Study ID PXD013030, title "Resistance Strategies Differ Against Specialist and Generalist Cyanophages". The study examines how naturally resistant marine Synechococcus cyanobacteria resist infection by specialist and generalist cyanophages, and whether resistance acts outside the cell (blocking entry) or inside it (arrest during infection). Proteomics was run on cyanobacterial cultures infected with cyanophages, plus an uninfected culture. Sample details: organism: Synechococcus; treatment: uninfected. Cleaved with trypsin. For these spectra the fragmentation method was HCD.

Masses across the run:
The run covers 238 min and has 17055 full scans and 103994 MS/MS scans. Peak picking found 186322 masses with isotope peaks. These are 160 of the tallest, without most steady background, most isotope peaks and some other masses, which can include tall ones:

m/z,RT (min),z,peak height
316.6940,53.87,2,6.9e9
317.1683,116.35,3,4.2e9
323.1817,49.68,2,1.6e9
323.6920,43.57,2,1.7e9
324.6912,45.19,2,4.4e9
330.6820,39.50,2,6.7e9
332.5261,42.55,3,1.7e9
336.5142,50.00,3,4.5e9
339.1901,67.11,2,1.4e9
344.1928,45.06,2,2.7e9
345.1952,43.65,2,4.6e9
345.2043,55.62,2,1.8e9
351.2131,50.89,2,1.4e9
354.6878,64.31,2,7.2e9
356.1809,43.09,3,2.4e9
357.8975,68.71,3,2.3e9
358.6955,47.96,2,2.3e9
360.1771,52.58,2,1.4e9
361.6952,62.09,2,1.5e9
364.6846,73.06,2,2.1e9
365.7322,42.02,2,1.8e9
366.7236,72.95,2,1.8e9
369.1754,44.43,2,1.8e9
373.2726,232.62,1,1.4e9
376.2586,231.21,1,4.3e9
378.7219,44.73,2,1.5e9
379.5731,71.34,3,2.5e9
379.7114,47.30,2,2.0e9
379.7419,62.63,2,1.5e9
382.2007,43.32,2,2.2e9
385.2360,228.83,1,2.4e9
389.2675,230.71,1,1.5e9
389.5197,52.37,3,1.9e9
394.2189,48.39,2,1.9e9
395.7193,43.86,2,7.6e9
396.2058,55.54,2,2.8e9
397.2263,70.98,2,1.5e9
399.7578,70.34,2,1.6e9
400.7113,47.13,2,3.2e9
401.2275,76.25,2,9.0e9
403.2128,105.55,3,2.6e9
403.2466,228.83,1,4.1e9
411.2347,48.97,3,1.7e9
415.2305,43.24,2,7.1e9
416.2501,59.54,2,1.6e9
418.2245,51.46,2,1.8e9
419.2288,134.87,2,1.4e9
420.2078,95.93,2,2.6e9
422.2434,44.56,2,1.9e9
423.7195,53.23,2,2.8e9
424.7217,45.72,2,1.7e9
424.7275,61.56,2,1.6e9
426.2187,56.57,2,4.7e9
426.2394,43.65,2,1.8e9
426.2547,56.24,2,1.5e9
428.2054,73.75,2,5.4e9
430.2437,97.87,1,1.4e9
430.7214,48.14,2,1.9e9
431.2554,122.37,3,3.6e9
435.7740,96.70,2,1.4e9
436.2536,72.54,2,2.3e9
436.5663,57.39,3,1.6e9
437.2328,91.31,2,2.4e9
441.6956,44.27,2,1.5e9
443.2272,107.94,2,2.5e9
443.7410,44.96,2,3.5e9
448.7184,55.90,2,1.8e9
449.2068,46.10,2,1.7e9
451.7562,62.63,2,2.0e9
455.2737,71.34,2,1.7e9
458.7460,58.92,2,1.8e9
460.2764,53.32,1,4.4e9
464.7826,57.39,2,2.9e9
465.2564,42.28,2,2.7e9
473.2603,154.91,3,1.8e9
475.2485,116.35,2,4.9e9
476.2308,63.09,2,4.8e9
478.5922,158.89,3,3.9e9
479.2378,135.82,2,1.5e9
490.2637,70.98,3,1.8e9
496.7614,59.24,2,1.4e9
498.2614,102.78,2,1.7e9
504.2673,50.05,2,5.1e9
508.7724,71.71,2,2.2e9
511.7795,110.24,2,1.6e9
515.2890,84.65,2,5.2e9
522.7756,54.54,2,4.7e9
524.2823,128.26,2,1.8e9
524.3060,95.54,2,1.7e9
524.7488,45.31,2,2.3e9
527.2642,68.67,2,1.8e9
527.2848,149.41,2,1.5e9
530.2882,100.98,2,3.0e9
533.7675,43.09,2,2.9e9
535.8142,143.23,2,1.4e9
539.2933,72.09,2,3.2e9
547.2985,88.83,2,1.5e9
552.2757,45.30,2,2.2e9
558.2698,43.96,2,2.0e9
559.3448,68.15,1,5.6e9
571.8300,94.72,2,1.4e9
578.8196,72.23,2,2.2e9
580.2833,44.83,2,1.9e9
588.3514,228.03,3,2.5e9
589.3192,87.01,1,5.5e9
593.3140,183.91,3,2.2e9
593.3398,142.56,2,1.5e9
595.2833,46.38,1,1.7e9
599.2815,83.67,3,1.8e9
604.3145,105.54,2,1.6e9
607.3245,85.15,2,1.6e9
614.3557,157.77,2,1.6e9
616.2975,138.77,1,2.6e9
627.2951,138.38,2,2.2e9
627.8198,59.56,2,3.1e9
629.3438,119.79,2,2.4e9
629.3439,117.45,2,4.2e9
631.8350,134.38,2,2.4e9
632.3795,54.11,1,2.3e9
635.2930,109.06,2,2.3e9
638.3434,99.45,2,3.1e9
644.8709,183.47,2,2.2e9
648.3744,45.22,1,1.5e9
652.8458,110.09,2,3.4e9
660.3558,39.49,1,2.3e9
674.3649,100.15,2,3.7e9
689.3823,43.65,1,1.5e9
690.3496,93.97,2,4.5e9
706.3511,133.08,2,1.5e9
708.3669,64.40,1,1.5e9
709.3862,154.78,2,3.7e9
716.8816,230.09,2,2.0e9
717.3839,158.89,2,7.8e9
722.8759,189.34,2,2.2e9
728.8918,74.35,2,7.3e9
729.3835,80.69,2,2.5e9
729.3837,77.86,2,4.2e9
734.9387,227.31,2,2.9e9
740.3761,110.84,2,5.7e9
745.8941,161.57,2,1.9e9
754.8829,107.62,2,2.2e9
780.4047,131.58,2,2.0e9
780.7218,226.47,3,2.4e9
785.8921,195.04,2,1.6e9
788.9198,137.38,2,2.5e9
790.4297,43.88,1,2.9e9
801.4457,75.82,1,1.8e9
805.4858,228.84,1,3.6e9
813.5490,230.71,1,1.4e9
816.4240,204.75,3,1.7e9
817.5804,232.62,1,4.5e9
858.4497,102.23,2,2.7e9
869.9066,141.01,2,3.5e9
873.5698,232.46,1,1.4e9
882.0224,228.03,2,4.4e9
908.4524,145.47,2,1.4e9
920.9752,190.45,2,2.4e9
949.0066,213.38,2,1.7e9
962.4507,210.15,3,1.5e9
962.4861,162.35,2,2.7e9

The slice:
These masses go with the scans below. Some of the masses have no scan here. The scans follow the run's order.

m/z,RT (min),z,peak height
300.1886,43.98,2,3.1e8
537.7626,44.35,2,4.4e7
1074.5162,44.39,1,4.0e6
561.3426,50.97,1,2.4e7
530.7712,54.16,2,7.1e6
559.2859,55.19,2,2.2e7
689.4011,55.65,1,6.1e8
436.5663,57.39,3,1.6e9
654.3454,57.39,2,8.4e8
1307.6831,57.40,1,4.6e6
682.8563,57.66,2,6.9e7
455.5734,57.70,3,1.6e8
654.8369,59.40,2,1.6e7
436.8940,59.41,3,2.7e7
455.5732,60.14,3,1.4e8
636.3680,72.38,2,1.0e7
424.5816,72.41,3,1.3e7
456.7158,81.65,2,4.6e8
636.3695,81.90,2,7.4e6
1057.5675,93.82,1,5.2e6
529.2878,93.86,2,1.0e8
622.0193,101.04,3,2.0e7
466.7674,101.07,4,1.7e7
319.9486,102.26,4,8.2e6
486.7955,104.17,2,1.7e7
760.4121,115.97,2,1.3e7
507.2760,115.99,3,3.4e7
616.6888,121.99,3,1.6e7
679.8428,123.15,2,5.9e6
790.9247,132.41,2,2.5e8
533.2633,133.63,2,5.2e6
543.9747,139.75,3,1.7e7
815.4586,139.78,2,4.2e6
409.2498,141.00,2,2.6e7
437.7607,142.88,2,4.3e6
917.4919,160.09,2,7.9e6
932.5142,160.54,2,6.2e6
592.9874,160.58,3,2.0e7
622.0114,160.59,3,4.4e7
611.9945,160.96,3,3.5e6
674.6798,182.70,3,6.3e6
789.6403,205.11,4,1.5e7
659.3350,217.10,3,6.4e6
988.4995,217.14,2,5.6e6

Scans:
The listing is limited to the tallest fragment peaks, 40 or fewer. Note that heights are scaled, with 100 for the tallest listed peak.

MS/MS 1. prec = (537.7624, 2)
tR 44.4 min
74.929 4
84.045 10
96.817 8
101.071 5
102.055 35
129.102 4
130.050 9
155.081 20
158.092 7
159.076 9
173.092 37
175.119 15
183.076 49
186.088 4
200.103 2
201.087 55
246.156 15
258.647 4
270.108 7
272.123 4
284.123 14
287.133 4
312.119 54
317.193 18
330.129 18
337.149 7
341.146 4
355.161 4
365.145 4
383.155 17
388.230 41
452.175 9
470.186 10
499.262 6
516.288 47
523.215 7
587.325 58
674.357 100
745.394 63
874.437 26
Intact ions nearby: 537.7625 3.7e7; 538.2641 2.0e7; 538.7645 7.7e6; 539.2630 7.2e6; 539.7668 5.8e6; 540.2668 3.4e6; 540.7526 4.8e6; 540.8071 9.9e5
Candidate: EAEASAQAAAR - confident
Matched peaks:
84.045 immonium E-H2O
101.071 immonium Q
102.055 a1
158.092 y1-NH3
159.076 int. AS
173.092 a2
175.119 y1
183.076 b2-H2O
200.103 int. AQ
201.087 b2
246.156 y2
258.647 y5 2+
272.123 int. AEA
287.133 int. SAQ
312.119 b3-H2O
317.193 y3
330.129 b3
383.155 b4-H2O
388.230 y4
470.186 b5-H2O
499.262 y5-NH3
516.288 y5
587.325 y6
674.357 y7
745.394 y8
874.437 y9

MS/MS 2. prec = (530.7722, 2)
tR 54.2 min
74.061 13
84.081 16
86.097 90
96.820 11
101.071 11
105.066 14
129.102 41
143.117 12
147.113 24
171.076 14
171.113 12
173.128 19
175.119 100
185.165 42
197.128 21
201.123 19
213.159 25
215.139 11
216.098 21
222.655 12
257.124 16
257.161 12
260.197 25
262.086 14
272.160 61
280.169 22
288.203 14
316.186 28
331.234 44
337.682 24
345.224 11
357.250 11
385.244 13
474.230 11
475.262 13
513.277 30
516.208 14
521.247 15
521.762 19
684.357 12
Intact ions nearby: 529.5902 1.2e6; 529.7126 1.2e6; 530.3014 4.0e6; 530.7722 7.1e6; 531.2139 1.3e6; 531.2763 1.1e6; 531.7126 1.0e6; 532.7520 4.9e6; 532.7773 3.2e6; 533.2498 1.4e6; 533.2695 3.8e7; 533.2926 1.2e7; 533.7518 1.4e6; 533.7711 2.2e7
Candidate: LGTDDDRLR - confident
Matched peaks:
74.061 immonium T
86.097 immonium L/I
143.117 a2
171.113 b2
175.119 y1
272.160 b3
280.169 y4 2+
288.203 y2
337.682 y5 2+
474.230 y8 2+
521.762 precursor-H2O 2+

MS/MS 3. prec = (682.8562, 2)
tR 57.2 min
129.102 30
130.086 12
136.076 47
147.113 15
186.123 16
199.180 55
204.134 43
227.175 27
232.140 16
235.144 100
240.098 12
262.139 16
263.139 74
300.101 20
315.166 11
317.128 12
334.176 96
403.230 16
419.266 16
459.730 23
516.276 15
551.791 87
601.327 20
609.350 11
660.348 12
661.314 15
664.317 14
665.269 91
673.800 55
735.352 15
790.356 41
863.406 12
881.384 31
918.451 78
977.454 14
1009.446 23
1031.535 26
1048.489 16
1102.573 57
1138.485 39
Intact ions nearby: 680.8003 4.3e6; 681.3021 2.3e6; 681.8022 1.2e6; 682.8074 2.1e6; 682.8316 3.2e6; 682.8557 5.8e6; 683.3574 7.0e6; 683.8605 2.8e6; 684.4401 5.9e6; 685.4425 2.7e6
Candidate: YVAIKEEEAQK[Carbamidomethyl] - possible
Matched peaks:
136.076 immonium Y
186.123 y1-H2O
204.134 y1
235.144 a2
263.139 b2
315.166 y2-NH3
334.176 b3
403.230 y3
459.730 y7 2+
516.276 y8 2+
551.791 y9 2+
601.327 y10 2+
661.314 y5
790.356 y6
918.451 y7
1031.535 y8
1102.573 y9

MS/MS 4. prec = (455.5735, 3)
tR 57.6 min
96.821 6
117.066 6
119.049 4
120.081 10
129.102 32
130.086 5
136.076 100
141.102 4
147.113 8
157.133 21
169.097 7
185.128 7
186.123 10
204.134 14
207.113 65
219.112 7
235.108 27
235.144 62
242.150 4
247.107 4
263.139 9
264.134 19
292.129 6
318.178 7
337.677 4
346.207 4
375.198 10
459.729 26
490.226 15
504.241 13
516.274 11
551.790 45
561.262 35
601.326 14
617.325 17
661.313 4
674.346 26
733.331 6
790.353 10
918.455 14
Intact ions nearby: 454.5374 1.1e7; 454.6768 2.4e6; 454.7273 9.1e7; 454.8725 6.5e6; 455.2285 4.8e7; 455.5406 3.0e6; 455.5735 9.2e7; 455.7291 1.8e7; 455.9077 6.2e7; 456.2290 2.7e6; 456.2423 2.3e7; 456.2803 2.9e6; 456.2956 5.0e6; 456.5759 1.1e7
Candidate: YVAIKEE[Carbamidomethyl]EAQK - unlikely / YVAIKEEE[Carbamidomethyl]AQK - unlikely
The site of the modification is ambiguous.
Matched peaks (first sequence):
129.102 y1-H2O
130.086 y1-NH3
136.076 immonium Y
147.113 y1
157.133 int. AI-CO
185.128 int. AI
235.144 a2
263.139 b2
346.207 y3
459.729 y7 2+
516.274 y8 2+
551.790 y9 2+
601.326 y10 2+
661.313 y5
790.353 y6
918.455 y7

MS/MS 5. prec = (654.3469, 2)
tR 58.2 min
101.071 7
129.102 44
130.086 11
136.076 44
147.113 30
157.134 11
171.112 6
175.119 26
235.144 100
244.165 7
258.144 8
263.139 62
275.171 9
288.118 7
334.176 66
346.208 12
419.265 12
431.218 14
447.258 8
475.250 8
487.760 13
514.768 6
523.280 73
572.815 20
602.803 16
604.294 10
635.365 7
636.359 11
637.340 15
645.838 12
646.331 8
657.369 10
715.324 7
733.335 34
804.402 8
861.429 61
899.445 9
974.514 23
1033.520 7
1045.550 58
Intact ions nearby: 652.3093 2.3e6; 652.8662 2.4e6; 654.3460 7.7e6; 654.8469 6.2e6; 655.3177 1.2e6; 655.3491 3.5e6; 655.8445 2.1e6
Candidate: YVAIKEEEAQK - confident
Matched peaks:
101.071 immonium Q
129.102 y1-H2O
130.086 y1-NH3
136.076 immonium Y
147.113 y1
171.112 int. VA
235.144 a2
258.144 y2-NH3
263.139 b2
275.171 y2
334.176 b3
346.208 y3
419.265 a4
431.218 y7 2+
447.258 b4
475.250 y4
487.760 y8 2+
514.768 y9-NH3 2+
523.280 y9 2+
572.815 y10 2+
604.294 y5
645.838 precursor-NH3 2+
715.324 y6-H2O
733.335 y6
861.429 y7
974.514 y8
1033.520 b9
1045.550 y9

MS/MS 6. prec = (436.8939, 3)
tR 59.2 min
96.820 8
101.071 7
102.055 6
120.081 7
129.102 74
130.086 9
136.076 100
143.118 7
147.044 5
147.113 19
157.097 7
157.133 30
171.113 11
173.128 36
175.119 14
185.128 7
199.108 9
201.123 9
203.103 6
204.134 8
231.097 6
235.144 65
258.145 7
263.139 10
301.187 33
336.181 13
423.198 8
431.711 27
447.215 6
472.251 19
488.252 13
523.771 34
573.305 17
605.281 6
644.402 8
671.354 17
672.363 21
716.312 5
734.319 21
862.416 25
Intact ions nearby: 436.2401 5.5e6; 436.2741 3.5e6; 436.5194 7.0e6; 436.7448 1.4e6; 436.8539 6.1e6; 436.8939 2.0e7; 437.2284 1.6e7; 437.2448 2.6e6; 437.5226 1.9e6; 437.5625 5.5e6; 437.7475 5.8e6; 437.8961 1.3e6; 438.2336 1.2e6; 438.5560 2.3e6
Compared with scan 5, the neutral mass is about 0.98 Da heavier. The peaks in common include scan 5's b2 and y1. Moved by the same mass, divided by the ion's charge: scan 5's y5 to 605.281, y6 to 734.319, y7 to 862.416, y7 2+ to 431.711, y8 2+ to 488.252.
Candidate: YVAIKEEEAQ[Deamidated]K - probable
Matched peaks:
102.055 immonium E
129.102 y1-H2O
130.086 y1-NH3
136.076 immonium Y
143.118 int. VA-CO
147.113 y1
157.133 int. AI-CO
171.113 int. VA
185.128 int. AI
235.144 a2
258.145 y2-H2O
263.139 b2
423.198 y7-NH3 2+
431.711 y7 2+
488.252 y8 2+
523.771 y9 2+
573.305 y10 2+
605.281 y5
716.312 y6-H2O
734.319 y6
862.416 y7

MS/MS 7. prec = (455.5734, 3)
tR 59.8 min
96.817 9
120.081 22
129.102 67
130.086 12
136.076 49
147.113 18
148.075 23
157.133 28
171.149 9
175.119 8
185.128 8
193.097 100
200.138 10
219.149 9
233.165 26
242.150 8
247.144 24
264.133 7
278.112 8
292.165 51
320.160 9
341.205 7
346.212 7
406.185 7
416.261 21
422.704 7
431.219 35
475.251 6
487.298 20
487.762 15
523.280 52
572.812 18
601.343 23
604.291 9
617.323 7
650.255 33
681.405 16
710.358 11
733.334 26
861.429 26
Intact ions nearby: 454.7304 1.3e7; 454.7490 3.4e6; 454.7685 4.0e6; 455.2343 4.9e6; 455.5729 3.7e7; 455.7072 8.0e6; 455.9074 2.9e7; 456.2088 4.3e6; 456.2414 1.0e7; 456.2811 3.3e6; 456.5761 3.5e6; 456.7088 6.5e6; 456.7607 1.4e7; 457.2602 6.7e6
Compared with scan 5, this peptide measures about 57.02 Da heavier. Shared peaks include that scan's y4, y5, y6, y7, y7 2+, y8 2+, y9 2+ and y10 2+. Moved by the same mass: that scan's b2 to 320.160.
Candidate: [Carbamidomethyl]-YVAIKEEEAQK - likely
Matched peaks:
129.102 y1-H2O
130.086 y1-NH3
136.076 immonium Y
147.113 y1
157.133 int. AI-CO
185.128 int. AI
193.097 a1
292.165 a2
320.160 b2
346.212 y3
422.704 y7-NH3 2+
431.219 y7 2+
475.251 y4
487.762 y8 2+
523.280 y9 2+
572.812 y10 2+
604.291 y5
733.334 y6
861.429 y7

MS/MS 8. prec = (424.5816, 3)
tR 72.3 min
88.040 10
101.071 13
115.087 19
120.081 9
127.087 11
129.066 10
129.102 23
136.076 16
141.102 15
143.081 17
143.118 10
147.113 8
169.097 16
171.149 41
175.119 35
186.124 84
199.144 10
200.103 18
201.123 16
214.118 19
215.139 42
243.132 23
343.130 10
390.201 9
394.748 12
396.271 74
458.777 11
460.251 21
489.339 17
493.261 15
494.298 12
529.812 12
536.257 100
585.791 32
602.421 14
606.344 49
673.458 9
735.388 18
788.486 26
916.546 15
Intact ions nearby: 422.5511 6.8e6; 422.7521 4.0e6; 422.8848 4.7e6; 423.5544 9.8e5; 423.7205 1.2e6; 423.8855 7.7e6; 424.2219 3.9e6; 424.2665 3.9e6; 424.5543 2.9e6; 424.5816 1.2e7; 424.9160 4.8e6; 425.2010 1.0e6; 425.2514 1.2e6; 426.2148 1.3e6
Candidate: NVAAGAN[Deamidated]AITLKK - confident
Matched peaks:
129.102 y1-H2O
147.113 y1
186.124 a2
200.103 int. AAG
214.118 b2
394.748 y7 2+
458.777 y9 2+
489.339 y4
494.298 y10 2+
529.812 y11 2+
602.421 y5
673.458 y6
788.486 y7
916.546 y9

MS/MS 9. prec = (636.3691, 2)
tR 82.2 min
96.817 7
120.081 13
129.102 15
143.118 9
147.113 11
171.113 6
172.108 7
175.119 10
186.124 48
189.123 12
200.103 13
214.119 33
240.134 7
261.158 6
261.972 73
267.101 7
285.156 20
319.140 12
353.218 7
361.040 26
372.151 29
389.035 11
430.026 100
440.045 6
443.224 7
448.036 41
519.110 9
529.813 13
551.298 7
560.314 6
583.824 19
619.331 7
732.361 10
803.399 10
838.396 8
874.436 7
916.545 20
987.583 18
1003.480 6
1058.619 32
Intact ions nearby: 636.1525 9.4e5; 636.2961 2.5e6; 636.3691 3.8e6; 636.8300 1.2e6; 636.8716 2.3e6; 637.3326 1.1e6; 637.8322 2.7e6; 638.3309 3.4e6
The same neutral mass as scan 8, at another charge, but 10 min later. Shared peaks include that scan's b2, y1, y9 and y11 2+.
Candidate: NVAAGAN[Deamidated]AITLKK - likely
Matched peaks:
129.102 y1-H2O
147.113 y1
186.124 a2
200.103 int. AAG
214.119 b2
285.156 b3
529.813 y11 2+
916.545 y9
987.583 y10
1058.619 y11

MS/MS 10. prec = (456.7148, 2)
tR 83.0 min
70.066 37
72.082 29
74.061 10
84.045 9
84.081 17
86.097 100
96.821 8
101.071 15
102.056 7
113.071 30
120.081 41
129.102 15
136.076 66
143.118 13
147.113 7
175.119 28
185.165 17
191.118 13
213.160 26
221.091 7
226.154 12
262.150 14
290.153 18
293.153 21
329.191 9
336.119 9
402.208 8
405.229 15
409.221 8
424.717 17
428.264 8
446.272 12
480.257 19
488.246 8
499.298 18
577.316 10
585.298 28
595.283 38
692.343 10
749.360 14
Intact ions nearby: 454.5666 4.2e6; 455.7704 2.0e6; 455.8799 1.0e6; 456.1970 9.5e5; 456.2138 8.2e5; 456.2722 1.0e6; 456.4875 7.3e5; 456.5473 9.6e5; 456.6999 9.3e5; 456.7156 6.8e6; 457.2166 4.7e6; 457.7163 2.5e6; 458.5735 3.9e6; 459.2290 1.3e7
Candidate: YGDMASLR - confident
Matched peaks:
86.097 immonium L/I
136.076 immonium Y
175.119 y1
221.091 b2
336.119 b3
428.264 y4-H2O
446.272 y4
577.316 y5
692.343 y6
749.360 y7

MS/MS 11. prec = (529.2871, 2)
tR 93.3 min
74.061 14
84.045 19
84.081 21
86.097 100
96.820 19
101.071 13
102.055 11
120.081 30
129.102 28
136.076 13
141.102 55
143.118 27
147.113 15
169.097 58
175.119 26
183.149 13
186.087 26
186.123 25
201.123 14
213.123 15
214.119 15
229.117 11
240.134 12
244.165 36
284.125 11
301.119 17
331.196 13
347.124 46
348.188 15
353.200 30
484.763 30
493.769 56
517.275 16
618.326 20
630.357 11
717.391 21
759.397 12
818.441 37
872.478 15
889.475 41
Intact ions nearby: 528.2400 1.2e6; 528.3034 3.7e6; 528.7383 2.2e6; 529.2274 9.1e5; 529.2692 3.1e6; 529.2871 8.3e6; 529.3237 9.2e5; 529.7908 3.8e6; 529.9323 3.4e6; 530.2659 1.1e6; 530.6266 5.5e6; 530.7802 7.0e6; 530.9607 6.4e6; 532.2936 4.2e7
Candidate: GQLELVENR - confident
Matched peaks:
84.045 immonium E-H2O
86.097 immonium L/I
101.071 immonium Q
102.055 immonium E
175.119 y1
186.087 b2
517.275 y4
630.357 y5
759.397 y6
872.478 y7

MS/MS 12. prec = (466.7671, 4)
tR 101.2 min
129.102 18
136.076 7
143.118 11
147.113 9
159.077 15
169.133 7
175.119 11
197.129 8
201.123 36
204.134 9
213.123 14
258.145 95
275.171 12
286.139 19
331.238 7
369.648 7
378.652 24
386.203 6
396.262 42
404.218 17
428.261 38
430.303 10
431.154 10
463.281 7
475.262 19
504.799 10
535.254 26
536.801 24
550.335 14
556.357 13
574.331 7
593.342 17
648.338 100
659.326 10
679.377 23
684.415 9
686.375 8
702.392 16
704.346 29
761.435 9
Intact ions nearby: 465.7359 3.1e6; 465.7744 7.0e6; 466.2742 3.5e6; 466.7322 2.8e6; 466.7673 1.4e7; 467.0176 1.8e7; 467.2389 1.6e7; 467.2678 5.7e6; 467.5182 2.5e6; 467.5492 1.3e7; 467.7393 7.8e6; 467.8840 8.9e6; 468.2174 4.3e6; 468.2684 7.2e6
Candidate: KPVAPGELM[Oxidation]QLQKPVGR - confident
Matched peaks:
175.119 y1
396.262 b4
428.261 y4
463.281 y8 2+
504.799 y9-CH4SO 2+
536.801 y9 2+
550.335 b6
556.357 y5
593.342 y10 2+
679.377 b7
684.415 y6
686.375 y12 2+

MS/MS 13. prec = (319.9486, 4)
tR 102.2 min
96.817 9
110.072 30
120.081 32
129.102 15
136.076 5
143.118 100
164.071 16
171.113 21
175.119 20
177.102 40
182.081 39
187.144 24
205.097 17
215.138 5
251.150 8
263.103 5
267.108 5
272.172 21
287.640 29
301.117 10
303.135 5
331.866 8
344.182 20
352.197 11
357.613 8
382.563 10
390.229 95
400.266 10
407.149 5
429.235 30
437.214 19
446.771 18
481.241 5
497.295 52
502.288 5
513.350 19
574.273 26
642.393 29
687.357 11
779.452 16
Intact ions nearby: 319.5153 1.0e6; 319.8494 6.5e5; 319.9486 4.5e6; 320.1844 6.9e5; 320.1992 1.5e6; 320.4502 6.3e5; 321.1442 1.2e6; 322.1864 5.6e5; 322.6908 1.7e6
Candidate: LGLTIHEIKPR - confident
Matched peaks:
110.072 immonium H
143.118 a2
171.113 b2
175.119 y1
187.144 int. LT-CO
215.138 int. LT
251.150 int. IH
267.108 int. HE
272.172 y2
331.866 y8 3+
352.197 int. TIH
390.229 y6 2+
400.266 y3
446.771 y7 2+
481.241 int. TIHE
497.295 y8 2+
513.350 y4
642.393 y5
779.452 y6

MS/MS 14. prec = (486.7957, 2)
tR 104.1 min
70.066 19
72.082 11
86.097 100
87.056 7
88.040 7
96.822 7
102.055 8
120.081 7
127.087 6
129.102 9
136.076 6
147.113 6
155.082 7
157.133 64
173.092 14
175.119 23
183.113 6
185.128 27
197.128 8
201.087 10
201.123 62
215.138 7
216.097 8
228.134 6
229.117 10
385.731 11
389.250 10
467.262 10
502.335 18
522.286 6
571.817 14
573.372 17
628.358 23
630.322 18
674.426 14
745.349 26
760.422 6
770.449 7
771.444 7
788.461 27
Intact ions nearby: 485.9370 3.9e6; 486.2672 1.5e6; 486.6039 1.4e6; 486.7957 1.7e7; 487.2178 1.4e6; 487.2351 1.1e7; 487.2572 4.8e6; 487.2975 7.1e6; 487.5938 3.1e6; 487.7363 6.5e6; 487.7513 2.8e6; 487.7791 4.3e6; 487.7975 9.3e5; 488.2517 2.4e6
Candidate: ALNTAITIR - confident
Matched peaks:
86.097 immonium L/I
87.056 immonium N
155.082 int. TA-H2O
157.133 a2
173.092 int. TA
175.119 y1
185.128 b2
197.128 int. IT-H2O
215.138 int. IT
216.097 int. NT
228.134 int. LN
385.731 y7-H2O 2+
389.250 y3
502.335 y4
573.372 y5
674.426 y6
770.449 y7-H2O
788.461 y7

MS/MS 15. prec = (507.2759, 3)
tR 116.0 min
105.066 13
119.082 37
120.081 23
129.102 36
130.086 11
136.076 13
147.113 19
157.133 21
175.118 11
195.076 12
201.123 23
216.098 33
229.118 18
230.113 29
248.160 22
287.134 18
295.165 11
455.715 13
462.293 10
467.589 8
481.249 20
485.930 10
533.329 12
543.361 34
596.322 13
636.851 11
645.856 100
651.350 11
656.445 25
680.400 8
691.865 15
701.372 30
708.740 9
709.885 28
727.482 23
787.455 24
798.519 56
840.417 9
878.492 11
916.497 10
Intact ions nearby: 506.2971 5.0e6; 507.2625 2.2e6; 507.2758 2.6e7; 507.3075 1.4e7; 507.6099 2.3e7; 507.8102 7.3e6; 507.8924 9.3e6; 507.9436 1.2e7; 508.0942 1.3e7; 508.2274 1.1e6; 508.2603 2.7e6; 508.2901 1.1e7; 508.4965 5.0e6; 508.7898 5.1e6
Candidate: TQVRPEEFATLTK - confident
Matched peaks:
120.081 immonium F
129.102 y1-H2O
130.086 y1-NH3
147.113 y1
230.113 b2
248.160 y2
462.293 y4
533.329 y5
596.322 y10 2+
636.851 y11-H2O 2+
645.856 y11 2+
680.400 y6
701.372 y12-NH3 2+
709.885 y12 2+
840.417 b7

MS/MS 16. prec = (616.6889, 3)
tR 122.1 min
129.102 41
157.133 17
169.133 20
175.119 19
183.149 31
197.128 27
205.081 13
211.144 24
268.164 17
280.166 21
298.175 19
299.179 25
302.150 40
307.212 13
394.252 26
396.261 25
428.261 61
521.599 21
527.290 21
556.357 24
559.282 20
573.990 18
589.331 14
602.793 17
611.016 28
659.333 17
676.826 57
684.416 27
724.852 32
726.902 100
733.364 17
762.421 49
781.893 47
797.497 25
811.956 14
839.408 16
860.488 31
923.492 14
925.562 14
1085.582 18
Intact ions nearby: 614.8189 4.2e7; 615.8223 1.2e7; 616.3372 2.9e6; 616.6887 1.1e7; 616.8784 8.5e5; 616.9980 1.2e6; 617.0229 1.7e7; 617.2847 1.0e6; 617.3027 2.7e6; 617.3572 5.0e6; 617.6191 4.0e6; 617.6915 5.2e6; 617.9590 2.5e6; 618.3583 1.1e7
Compared with scan 12, this peptide measures about 15.99 Da lighter. Recurring here: scan 12's b4, y1, y4, y5 and y6.
Candidate: KPVAPGELMQLQKPVGR - confident
Matched peaks:
169.133 int. PV-CO
175.119 y1
197.128 int. PV
268.164 int. PVA
307.212 b3-H2O
396.261 b4
428.261 y4
556.357 y5
573.990 y16 3+
611.016 precursor-NH3 3+
684.416 y6
726.902 y13 2+
762.421 y14 2+
797.497 y7
811.956 y15 2+
860.488 y16 2+
923.492 b9
925.562 y8

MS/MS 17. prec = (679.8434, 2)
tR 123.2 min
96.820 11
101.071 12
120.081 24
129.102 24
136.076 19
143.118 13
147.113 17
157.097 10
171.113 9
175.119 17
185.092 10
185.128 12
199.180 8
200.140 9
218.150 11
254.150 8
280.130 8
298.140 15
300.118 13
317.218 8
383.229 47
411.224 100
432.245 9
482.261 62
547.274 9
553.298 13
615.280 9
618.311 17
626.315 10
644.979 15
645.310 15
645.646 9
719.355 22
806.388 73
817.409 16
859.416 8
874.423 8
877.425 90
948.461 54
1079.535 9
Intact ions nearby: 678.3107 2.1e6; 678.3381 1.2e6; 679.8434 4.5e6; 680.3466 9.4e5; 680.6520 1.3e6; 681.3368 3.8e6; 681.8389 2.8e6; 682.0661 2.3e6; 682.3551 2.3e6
Candidate: [Gln->pyro-Glu]-QSVLAASTADDVAK - confident
Matched peaks:
101.071 immonium Q
129.102 y1-H2O
143.118 int. VA-CO
147.113 y1
171.113 int. VA
185.128 int. LA
200.140 y2-H2O
218.150 y2
280.130 b3-H2O
298.140 b3
317.218 y3
383.229 a4
411.224 b4
432.245 y4
482.261 b5
547.274 y5
553.298 b6
618.311 y6
719.355 y7
806.388 y8
859.416 y9-H2O
877.425 y9
948.461 y10

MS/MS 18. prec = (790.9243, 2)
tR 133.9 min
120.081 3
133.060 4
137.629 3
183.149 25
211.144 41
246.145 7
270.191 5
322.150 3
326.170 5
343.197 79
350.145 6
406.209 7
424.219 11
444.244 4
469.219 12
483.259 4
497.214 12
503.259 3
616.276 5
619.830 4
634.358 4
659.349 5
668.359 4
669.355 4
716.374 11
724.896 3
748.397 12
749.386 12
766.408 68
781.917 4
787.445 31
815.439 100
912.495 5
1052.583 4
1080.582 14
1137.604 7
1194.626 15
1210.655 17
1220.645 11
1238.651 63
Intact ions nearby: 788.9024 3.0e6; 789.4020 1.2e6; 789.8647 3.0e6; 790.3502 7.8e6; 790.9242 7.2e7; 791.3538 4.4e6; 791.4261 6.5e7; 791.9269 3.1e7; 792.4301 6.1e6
Candidate: RLPEGYVPPAGTPLN - confident
Matched peaks:
133.060 y1
183.149 int. LP-CO
211.144 int. LP
246.145 y2
270.191 b2
326.170 y3-NH3
343.197 y3
424.219 int. PPAGT
444.244 y4
483.259 y5-H2O
619.830 b12 2+
659.349 b13-H2O 2+
668.359 b13 2+
669.355 y7
716.374 b6
724.896 b14 2+
748.397 y8-H2O
749.386 y8-NH3
766.408 y8
781.917 precursor-H2O 2+
787.445 a7
815.439 b7
912.495 b8
1052.583 a10
1080.582 b10
1137.604 b11
1210.655 a12
1220.645 b12-H2O
1238.651 b12

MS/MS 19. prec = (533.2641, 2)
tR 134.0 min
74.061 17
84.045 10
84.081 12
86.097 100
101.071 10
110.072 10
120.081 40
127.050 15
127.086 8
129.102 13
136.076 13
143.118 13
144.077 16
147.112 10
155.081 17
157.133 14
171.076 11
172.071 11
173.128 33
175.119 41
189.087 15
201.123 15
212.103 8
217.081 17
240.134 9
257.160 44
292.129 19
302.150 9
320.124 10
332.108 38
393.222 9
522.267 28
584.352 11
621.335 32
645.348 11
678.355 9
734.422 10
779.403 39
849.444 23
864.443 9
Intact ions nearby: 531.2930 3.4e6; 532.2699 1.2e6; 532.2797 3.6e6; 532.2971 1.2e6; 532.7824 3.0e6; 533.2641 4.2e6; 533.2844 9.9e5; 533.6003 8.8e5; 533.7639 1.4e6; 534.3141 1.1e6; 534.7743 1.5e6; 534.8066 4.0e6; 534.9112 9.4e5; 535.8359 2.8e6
Candidate: TDDLVEAFR - confident
Matched peaks:
74.061 a1
84.045 immonium E-H2O
86.097 immonium L/I
120.081 immonium F
175.119 y1
189.087 a2
217.081 b2
332.108 b3
393.222 y3
522.267 y4
621.335 y5
734.422 y6
849.444 y7

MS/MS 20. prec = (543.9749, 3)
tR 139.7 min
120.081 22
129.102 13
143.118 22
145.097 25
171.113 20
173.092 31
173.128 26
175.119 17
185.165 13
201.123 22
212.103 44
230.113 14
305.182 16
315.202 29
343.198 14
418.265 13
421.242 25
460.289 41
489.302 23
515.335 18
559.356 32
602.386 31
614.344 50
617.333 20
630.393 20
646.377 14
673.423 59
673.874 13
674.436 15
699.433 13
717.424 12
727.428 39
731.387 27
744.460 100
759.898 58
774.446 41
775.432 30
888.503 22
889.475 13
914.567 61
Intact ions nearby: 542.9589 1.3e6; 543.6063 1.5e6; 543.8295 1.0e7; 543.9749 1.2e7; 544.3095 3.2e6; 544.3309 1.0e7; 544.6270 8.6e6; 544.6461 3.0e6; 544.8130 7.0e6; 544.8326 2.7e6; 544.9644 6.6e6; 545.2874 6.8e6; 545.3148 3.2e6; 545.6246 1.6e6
Candidate: RVLMGGLEGSAVTAIR - confident
Matched peaks:
120.081 b2-NH3 2+
175.119 y1
343.198 int. AVTA
460.289 y4
559.356 y5
614.344 b6
630.393 y6
699.433 a7
717.424 y7
727.428 b7
774.446 y8

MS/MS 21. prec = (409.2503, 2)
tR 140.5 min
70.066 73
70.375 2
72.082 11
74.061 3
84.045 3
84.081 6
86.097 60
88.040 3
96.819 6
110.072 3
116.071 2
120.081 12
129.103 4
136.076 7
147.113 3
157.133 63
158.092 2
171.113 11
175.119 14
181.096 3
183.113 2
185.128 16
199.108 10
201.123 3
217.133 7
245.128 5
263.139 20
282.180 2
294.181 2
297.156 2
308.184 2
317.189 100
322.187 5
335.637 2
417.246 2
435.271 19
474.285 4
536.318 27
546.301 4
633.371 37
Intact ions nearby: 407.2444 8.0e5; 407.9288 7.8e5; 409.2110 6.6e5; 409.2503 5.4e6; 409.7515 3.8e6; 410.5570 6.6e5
Candidate: ALPTLFR - confident
Matched peaks:
70.066 immonium P
74.061 immonium T
86.097 immonium L/I
120.081 immonium F
157.133 a2
158.092 y1-NH3
171.113 int. PT-CO
175.119 y1
181.096 int. PT-H2O
185.128 b2
199.108 int. PT
282.180 b3
308.184 y5-H2O 2+
317.189 y5 2+
322.187 y2
435.271 y3
536.318 y4
633.371 y5

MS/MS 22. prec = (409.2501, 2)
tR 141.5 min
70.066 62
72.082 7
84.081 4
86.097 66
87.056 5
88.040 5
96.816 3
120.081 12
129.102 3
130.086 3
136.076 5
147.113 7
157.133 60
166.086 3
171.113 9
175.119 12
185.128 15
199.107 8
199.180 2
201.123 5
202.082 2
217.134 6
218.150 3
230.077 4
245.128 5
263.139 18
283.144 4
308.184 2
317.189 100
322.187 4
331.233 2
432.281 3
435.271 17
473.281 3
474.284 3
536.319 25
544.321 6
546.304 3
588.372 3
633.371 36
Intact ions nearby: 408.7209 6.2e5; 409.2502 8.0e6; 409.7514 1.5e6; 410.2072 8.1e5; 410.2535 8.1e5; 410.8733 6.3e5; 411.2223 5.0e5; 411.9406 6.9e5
The same precursor as scan 21. Shared peaks include that scan's b2, y1, y2, y3, y4, y5 and y5 2+.
Candidate: ALPTLFR - probable
Matched peaks:
70.066 immonium P
86.097 immonium L/I
120.081 immonium F
157.133 a2
171.113 int. PT-CO
175.119 y1
185.128 b2
199.107 int. PT
308.184 y5-H2O 2+
317.189 y5 2+
322.187 y2
435.271 y3
536.319 y4
633.371 y5

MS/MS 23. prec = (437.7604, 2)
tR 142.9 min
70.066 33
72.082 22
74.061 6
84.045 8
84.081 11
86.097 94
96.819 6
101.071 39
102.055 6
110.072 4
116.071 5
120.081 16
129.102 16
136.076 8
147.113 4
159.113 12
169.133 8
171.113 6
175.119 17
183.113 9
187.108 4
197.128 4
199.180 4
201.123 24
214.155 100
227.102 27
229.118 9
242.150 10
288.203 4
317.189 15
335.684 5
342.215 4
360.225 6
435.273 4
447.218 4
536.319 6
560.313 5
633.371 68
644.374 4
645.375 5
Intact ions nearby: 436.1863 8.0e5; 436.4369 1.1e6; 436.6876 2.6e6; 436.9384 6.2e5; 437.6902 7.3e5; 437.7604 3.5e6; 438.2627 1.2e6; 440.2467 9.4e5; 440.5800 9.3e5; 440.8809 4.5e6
Candidate: [Carbamidomethyl]-ALPTLFR - unlikely
Matched peaks:
70.066 immonium P
74.061 immonium T
86.097 immonium L/I
101.071 a1
120.081 immonium F
175.119 y1
214.155 a2
242.150 b2
317.189 y5 2+
435.273 y3
536.319 y4
633.371 y5

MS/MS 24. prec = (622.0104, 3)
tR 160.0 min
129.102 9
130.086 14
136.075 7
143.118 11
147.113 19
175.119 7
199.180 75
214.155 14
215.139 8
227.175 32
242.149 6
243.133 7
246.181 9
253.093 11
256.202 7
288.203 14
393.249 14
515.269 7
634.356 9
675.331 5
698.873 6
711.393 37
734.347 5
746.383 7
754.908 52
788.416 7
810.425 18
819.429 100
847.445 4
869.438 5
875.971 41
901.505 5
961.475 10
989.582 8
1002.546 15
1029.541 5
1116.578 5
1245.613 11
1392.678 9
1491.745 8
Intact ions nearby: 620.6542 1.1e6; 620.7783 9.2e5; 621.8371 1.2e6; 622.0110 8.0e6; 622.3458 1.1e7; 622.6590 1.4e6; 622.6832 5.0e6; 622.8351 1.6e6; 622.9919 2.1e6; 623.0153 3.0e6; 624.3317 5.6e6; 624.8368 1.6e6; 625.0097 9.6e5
Candidate: ILESPSVLRPTYDFVK - confident
Matched peaks:
129.102 y1-H2O
130.086 y1-NH3
136.075 immonium Y
147.113 y1
199.180 a2
215.139 int. LE-CO
227.175 b2
243.133 int. LE
246.181 y2
393.249 y3
711.393 y12 2+
754.908 y13 2+
810.425 y14-H2O 2+
819.429 y14 2+
869.438 y7
875.971 y15 2+

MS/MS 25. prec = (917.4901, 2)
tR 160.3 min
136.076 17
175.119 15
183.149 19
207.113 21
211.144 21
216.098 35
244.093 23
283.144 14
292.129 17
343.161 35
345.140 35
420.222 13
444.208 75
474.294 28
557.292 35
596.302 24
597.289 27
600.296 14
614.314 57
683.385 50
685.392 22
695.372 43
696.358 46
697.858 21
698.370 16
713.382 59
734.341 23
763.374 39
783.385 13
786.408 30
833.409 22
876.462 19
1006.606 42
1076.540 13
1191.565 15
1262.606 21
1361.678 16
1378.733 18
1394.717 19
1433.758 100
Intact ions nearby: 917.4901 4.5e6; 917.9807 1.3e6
Candidate: [Carbamidomethyl]-GEVLGDEAPLIPVGASPR - unlikely
Matched peaks:
175.119 y1
216.098 a2
244.093 b2
343.161 b3
683.385 y7
1006.606 y10
1378.733 y14

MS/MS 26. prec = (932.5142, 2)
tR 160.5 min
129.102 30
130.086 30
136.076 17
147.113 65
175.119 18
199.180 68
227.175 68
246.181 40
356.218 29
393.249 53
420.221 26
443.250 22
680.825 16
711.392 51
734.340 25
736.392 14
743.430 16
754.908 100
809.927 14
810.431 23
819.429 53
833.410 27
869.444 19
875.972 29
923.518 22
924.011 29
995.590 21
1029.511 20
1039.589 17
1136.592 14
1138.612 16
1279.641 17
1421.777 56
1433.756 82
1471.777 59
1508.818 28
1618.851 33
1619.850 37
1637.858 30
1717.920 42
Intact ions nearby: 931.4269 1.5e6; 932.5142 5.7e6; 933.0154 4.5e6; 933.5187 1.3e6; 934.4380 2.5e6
The same neutral mass as scan 24, at another charge. Recurring here: that scan's y1, y2, y3, y7, y12 2+, y13 2+, y14 2+ and y15 2+.
Candidate: ILESPSVLRPTYDFVK - confident
Matched peaks:
129.102 y1-H2O
130.086 y1-NH3
136.076 immonium Y
147.113 y1
199.180 a2
227.175 b2
246.181 y2
356.218 b3
393.249 y3
443.250 b4
711.392 y12 2+
736.392 b13 2+
754.908 y13 2+
809.927 b14 2+
810.431 y14-H2O 2+
819.429 y14 2+
869.444 y7
875.972 y15 2+
995.590 b9
1421.777 y12
1471.777 b13
1508.818 y13
1618.851 b14
1619.850 y14-H2O
1637.858 y14
1717.920 b15

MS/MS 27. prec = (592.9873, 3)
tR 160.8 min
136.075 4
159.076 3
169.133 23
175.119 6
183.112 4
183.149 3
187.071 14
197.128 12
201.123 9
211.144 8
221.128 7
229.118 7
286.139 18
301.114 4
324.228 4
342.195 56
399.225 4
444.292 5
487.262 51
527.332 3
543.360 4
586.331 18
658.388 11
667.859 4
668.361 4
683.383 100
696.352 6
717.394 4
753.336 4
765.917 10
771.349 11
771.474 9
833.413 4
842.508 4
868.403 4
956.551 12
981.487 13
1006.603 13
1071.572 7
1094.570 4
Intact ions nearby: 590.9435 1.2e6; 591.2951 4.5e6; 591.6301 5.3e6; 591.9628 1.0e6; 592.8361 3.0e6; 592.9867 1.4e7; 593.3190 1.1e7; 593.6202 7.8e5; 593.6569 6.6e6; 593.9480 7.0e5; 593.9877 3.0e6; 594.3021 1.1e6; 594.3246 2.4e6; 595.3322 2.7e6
Candidate: GEVLGDEAPLIPVGASPR - confident
Matched peaks:
159.076 a2
169.133 int. PV-CO
175.119 y1
183.149 int. PL-CO
187.071 b2
197.128 int. PV
201.123 int. EV-CO
211.144 int. PL
229.118 int. EV
286.139 b3
324.228 int. PLI
342.195 y7 2+
399.225 b4
487.262 y5
586.331 y6
683.383 y7
753.336 b8-H2O
771.349 b8
868.403 b9
981.487 b10
1006.603 y10
1094.570 b11

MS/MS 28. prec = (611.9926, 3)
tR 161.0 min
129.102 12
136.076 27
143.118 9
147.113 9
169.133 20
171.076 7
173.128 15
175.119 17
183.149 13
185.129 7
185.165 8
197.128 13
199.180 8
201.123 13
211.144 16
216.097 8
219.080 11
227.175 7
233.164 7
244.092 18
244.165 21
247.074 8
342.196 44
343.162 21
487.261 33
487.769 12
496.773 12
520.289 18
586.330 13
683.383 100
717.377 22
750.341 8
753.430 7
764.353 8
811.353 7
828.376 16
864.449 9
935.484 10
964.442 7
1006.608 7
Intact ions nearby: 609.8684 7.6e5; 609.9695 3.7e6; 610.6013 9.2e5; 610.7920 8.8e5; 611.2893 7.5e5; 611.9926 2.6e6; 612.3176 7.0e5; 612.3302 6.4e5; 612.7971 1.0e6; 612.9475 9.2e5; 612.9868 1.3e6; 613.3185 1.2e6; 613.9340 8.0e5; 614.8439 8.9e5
Candidate: [Carbamidomethyl]-GEVLGDEAPLIPVGASPR - unlikely
Matched peaks:
169.133 int. PV-CO
175.119 y1
183.149 int. PL-CO
197.128 int. PV
199.180 int. LI-CO
211.144 int. PL
216.097 a2
227.175 int. LI
244.092 b2
342.196 y7 2+
343.162 b3
487.261 y5
586.330 y6
683.383 y7
828.376 b8
1006.608 y10

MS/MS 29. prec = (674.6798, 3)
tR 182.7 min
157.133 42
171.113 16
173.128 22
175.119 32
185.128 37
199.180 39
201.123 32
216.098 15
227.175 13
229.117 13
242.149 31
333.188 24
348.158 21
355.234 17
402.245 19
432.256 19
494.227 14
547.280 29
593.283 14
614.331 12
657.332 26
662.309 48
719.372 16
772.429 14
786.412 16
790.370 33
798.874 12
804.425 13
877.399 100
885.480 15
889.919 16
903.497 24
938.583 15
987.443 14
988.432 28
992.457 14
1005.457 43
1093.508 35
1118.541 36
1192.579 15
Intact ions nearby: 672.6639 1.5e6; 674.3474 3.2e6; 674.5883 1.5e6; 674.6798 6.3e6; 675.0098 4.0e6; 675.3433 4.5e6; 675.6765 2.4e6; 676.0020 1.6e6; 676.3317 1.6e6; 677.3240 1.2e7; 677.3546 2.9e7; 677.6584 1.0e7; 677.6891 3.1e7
Candidate: LIQAGFEAVTAETHFMTR - probable
Matched peaks:
175.119 y1
199.180 a2
227.175 b2
355.234 b3
790.370 y14-NH3 2+
798.874 y14 2+
889.919 y16-NH3 2+
992.457 y8
1093.508 y9
1192.579 y10

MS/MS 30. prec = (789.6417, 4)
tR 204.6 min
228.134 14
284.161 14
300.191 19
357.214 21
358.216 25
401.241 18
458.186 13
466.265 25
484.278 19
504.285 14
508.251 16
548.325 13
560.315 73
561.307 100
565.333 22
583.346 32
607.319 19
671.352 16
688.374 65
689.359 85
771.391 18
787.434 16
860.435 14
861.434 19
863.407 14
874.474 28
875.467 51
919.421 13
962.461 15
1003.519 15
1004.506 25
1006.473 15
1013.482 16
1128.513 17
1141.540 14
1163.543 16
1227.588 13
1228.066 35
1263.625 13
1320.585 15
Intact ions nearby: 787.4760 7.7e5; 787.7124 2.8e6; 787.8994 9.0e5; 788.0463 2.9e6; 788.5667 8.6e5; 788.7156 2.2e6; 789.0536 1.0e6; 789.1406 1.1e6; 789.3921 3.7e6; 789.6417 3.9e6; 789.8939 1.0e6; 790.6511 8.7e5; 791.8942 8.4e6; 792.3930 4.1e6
Candidate: no confident match

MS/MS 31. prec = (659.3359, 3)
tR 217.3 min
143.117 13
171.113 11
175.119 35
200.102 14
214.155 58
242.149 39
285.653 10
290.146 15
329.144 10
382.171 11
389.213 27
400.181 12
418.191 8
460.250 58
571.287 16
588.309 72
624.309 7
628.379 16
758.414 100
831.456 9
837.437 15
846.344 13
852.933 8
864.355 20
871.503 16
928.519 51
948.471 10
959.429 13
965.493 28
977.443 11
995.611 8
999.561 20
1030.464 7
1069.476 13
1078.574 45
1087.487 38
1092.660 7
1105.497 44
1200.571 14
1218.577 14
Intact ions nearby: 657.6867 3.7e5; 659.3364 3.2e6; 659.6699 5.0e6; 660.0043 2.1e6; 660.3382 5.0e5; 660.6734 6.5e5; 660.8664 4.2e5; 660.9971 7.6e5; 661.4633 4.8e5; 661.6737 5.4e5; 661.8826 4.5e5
Candidate: SGTTATETDLAGLVAQAVDR - confident
Matched peaks:
143.117 int. GL-CO
171.113 int. GL
175.119 y1
200.102 int. AQ
242.149 int. LAG
285.653 y5-H2O 2+
290.146 y2
329.144 b4-H2O
389.213 y3
400.181 b5-H2O
418.191 b5
460.250 y4
571.287 y5-NH3
588.309 y5
758.414 y7
846.344 b9-H2O
864.355 b9
871.503 y8
928.519 y9
959.429 b10-H2O
977.443 b10
999.561 y10
1030.464 b11-H2O
1087.487 b12-H2O
1105.497 b12
1200.571 b13-H2O
1218.577 b13

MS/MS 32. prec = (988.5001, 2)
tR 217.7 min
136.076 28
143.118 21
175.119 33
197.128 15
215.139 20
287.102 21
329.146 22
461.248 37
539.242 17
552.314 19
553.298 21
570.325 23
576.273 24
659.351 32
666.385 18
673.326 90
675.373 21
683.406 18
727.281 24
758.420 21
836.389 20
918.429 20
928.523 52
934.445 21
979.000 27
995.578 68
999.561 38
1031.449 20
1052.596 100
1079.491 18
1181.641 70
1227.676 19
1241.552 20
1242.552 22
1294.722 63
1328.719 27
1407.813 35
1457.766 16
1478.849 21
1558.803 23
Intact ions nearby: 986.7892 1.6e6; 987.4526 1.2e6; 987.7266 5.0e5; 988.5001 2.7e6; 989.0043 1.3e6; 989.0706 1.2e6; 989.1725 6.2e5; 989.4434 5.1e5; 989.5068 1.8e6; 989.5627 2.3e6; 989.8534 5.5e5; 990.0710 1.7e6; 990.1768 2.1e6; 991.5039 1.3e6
The same neutral mass as scan 31, in a different charge state and at about the same time. Shared peaks include that scan's y1, y7, y9 and y10.
Candidate: SGTTATETDLAGLVAQAVDR - probable
Matched peaks:
175.119 y1
329.146 b4-H2O
659.351 y6
758.420 y7
928.523 y9
999.561 y10
1227.676 y12
1328.719 y13
1457.766 y14
1558.803 y15
Probable second peptide in the scan: IGLNTALLEGPPGELLIEK (2+, m/z 989.07): b6 570.325, b7 683.406, y9 995.578, y10 1052.596, y11 1181.641, y12 1294.722, y13 1407.813, y14 1478.849

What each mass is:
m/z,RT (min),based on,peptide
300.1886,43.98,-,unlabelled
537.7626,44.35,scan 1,EAEASAQAAAR
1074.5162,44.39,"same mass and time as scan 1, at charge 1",EAEASAQAAAR
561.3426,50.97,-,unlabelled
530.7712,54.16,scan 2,LGTDDDRLR
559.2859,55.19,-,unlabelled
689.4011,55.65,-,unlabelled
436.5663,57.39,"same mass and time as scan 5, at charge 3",YVAIKEEEAQK
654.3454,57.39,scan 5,YVAIKEEEAQK
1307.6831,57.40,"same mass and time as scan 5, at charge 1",YVAIKEEEAQK
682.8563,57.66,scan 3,YVAIKEEEAQK[Carbamidomethyl] (only a guess)
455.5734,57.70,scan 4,YVAIKEE[Carbamidomethyl]EAQK (only a guess)
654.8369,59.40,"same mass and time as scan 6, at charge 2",YVAIKEEEAQ[Deamidated]K
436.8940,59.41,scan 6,YVAIKEEEAQ[Deamidated]K
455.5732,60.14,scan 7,[Carbamidomethyl]-YVAIKEEEAQK (uncertain)
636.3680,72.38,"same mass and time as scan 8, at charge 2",NVAAGAN[Deamidated]AITLKK
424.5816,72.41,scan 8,NVAAGAN[Deamidated]AITLKK
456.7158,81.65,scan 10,YGDMASLR
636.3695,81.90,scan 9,NVAAGAN[Deamidated]AITLKK (uncertain)
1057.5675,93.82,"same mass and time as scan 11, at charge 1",GQLELVENR
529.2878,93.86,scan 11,GQLELVENR
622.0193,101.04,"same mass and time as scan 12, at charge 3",KPVAPGELM[Oxidation]QLQKPVGR
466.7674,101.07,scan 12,KPVAPGELM[Oxidation]QLQKPVGR
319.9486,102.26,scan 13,LGLTIHEIKPR
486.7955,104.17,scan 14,ALNTAITIR
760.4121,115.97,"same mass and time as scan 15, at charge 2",TQVRPEEFATLTK
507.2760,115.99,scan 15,TQVRPEEFATLTK
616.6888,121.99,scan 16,KPVAPGELMQLQKPVGR
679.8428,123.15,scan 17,[Gln->pyro-Glu]-QSVLAASTADDVAK
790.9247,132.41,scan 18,RLPEGYVPPAGTPLN
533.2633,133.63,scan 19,TDDLVEAFR
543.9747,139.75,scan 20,RVLMGGLEGSAVTAIR
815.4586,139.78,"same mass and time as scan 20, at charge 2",RVLMGGLEGSAVTAIR
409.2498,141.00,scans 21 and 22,ALPTLFR
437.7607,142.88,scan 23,[Carbamidomethyl]-ALPTLFR (only a guess)
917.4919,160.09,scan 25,[Carbamidomethyl]-GEVLGDEAPLIPVGASPR (only a guess)
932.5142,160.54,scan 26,ILESPSVLRPTYDFVK
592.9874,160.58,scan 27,GEVLGDEAPLIPVGASPR
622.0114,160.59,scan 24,ILESPSVLRPTYDFVK
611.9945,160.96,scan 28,[Carbamidomethyl]-GEVLGDEAPLIPVGASPR (only a guess)
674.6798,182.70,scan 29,LIQAGFEAVTAETHFMTR
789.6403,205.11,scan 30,unlabelled
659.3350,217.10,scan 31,SGTTATETDLAGLVAQAVDR
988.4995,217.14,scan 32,SGTTATETDLAGLVAQAVDR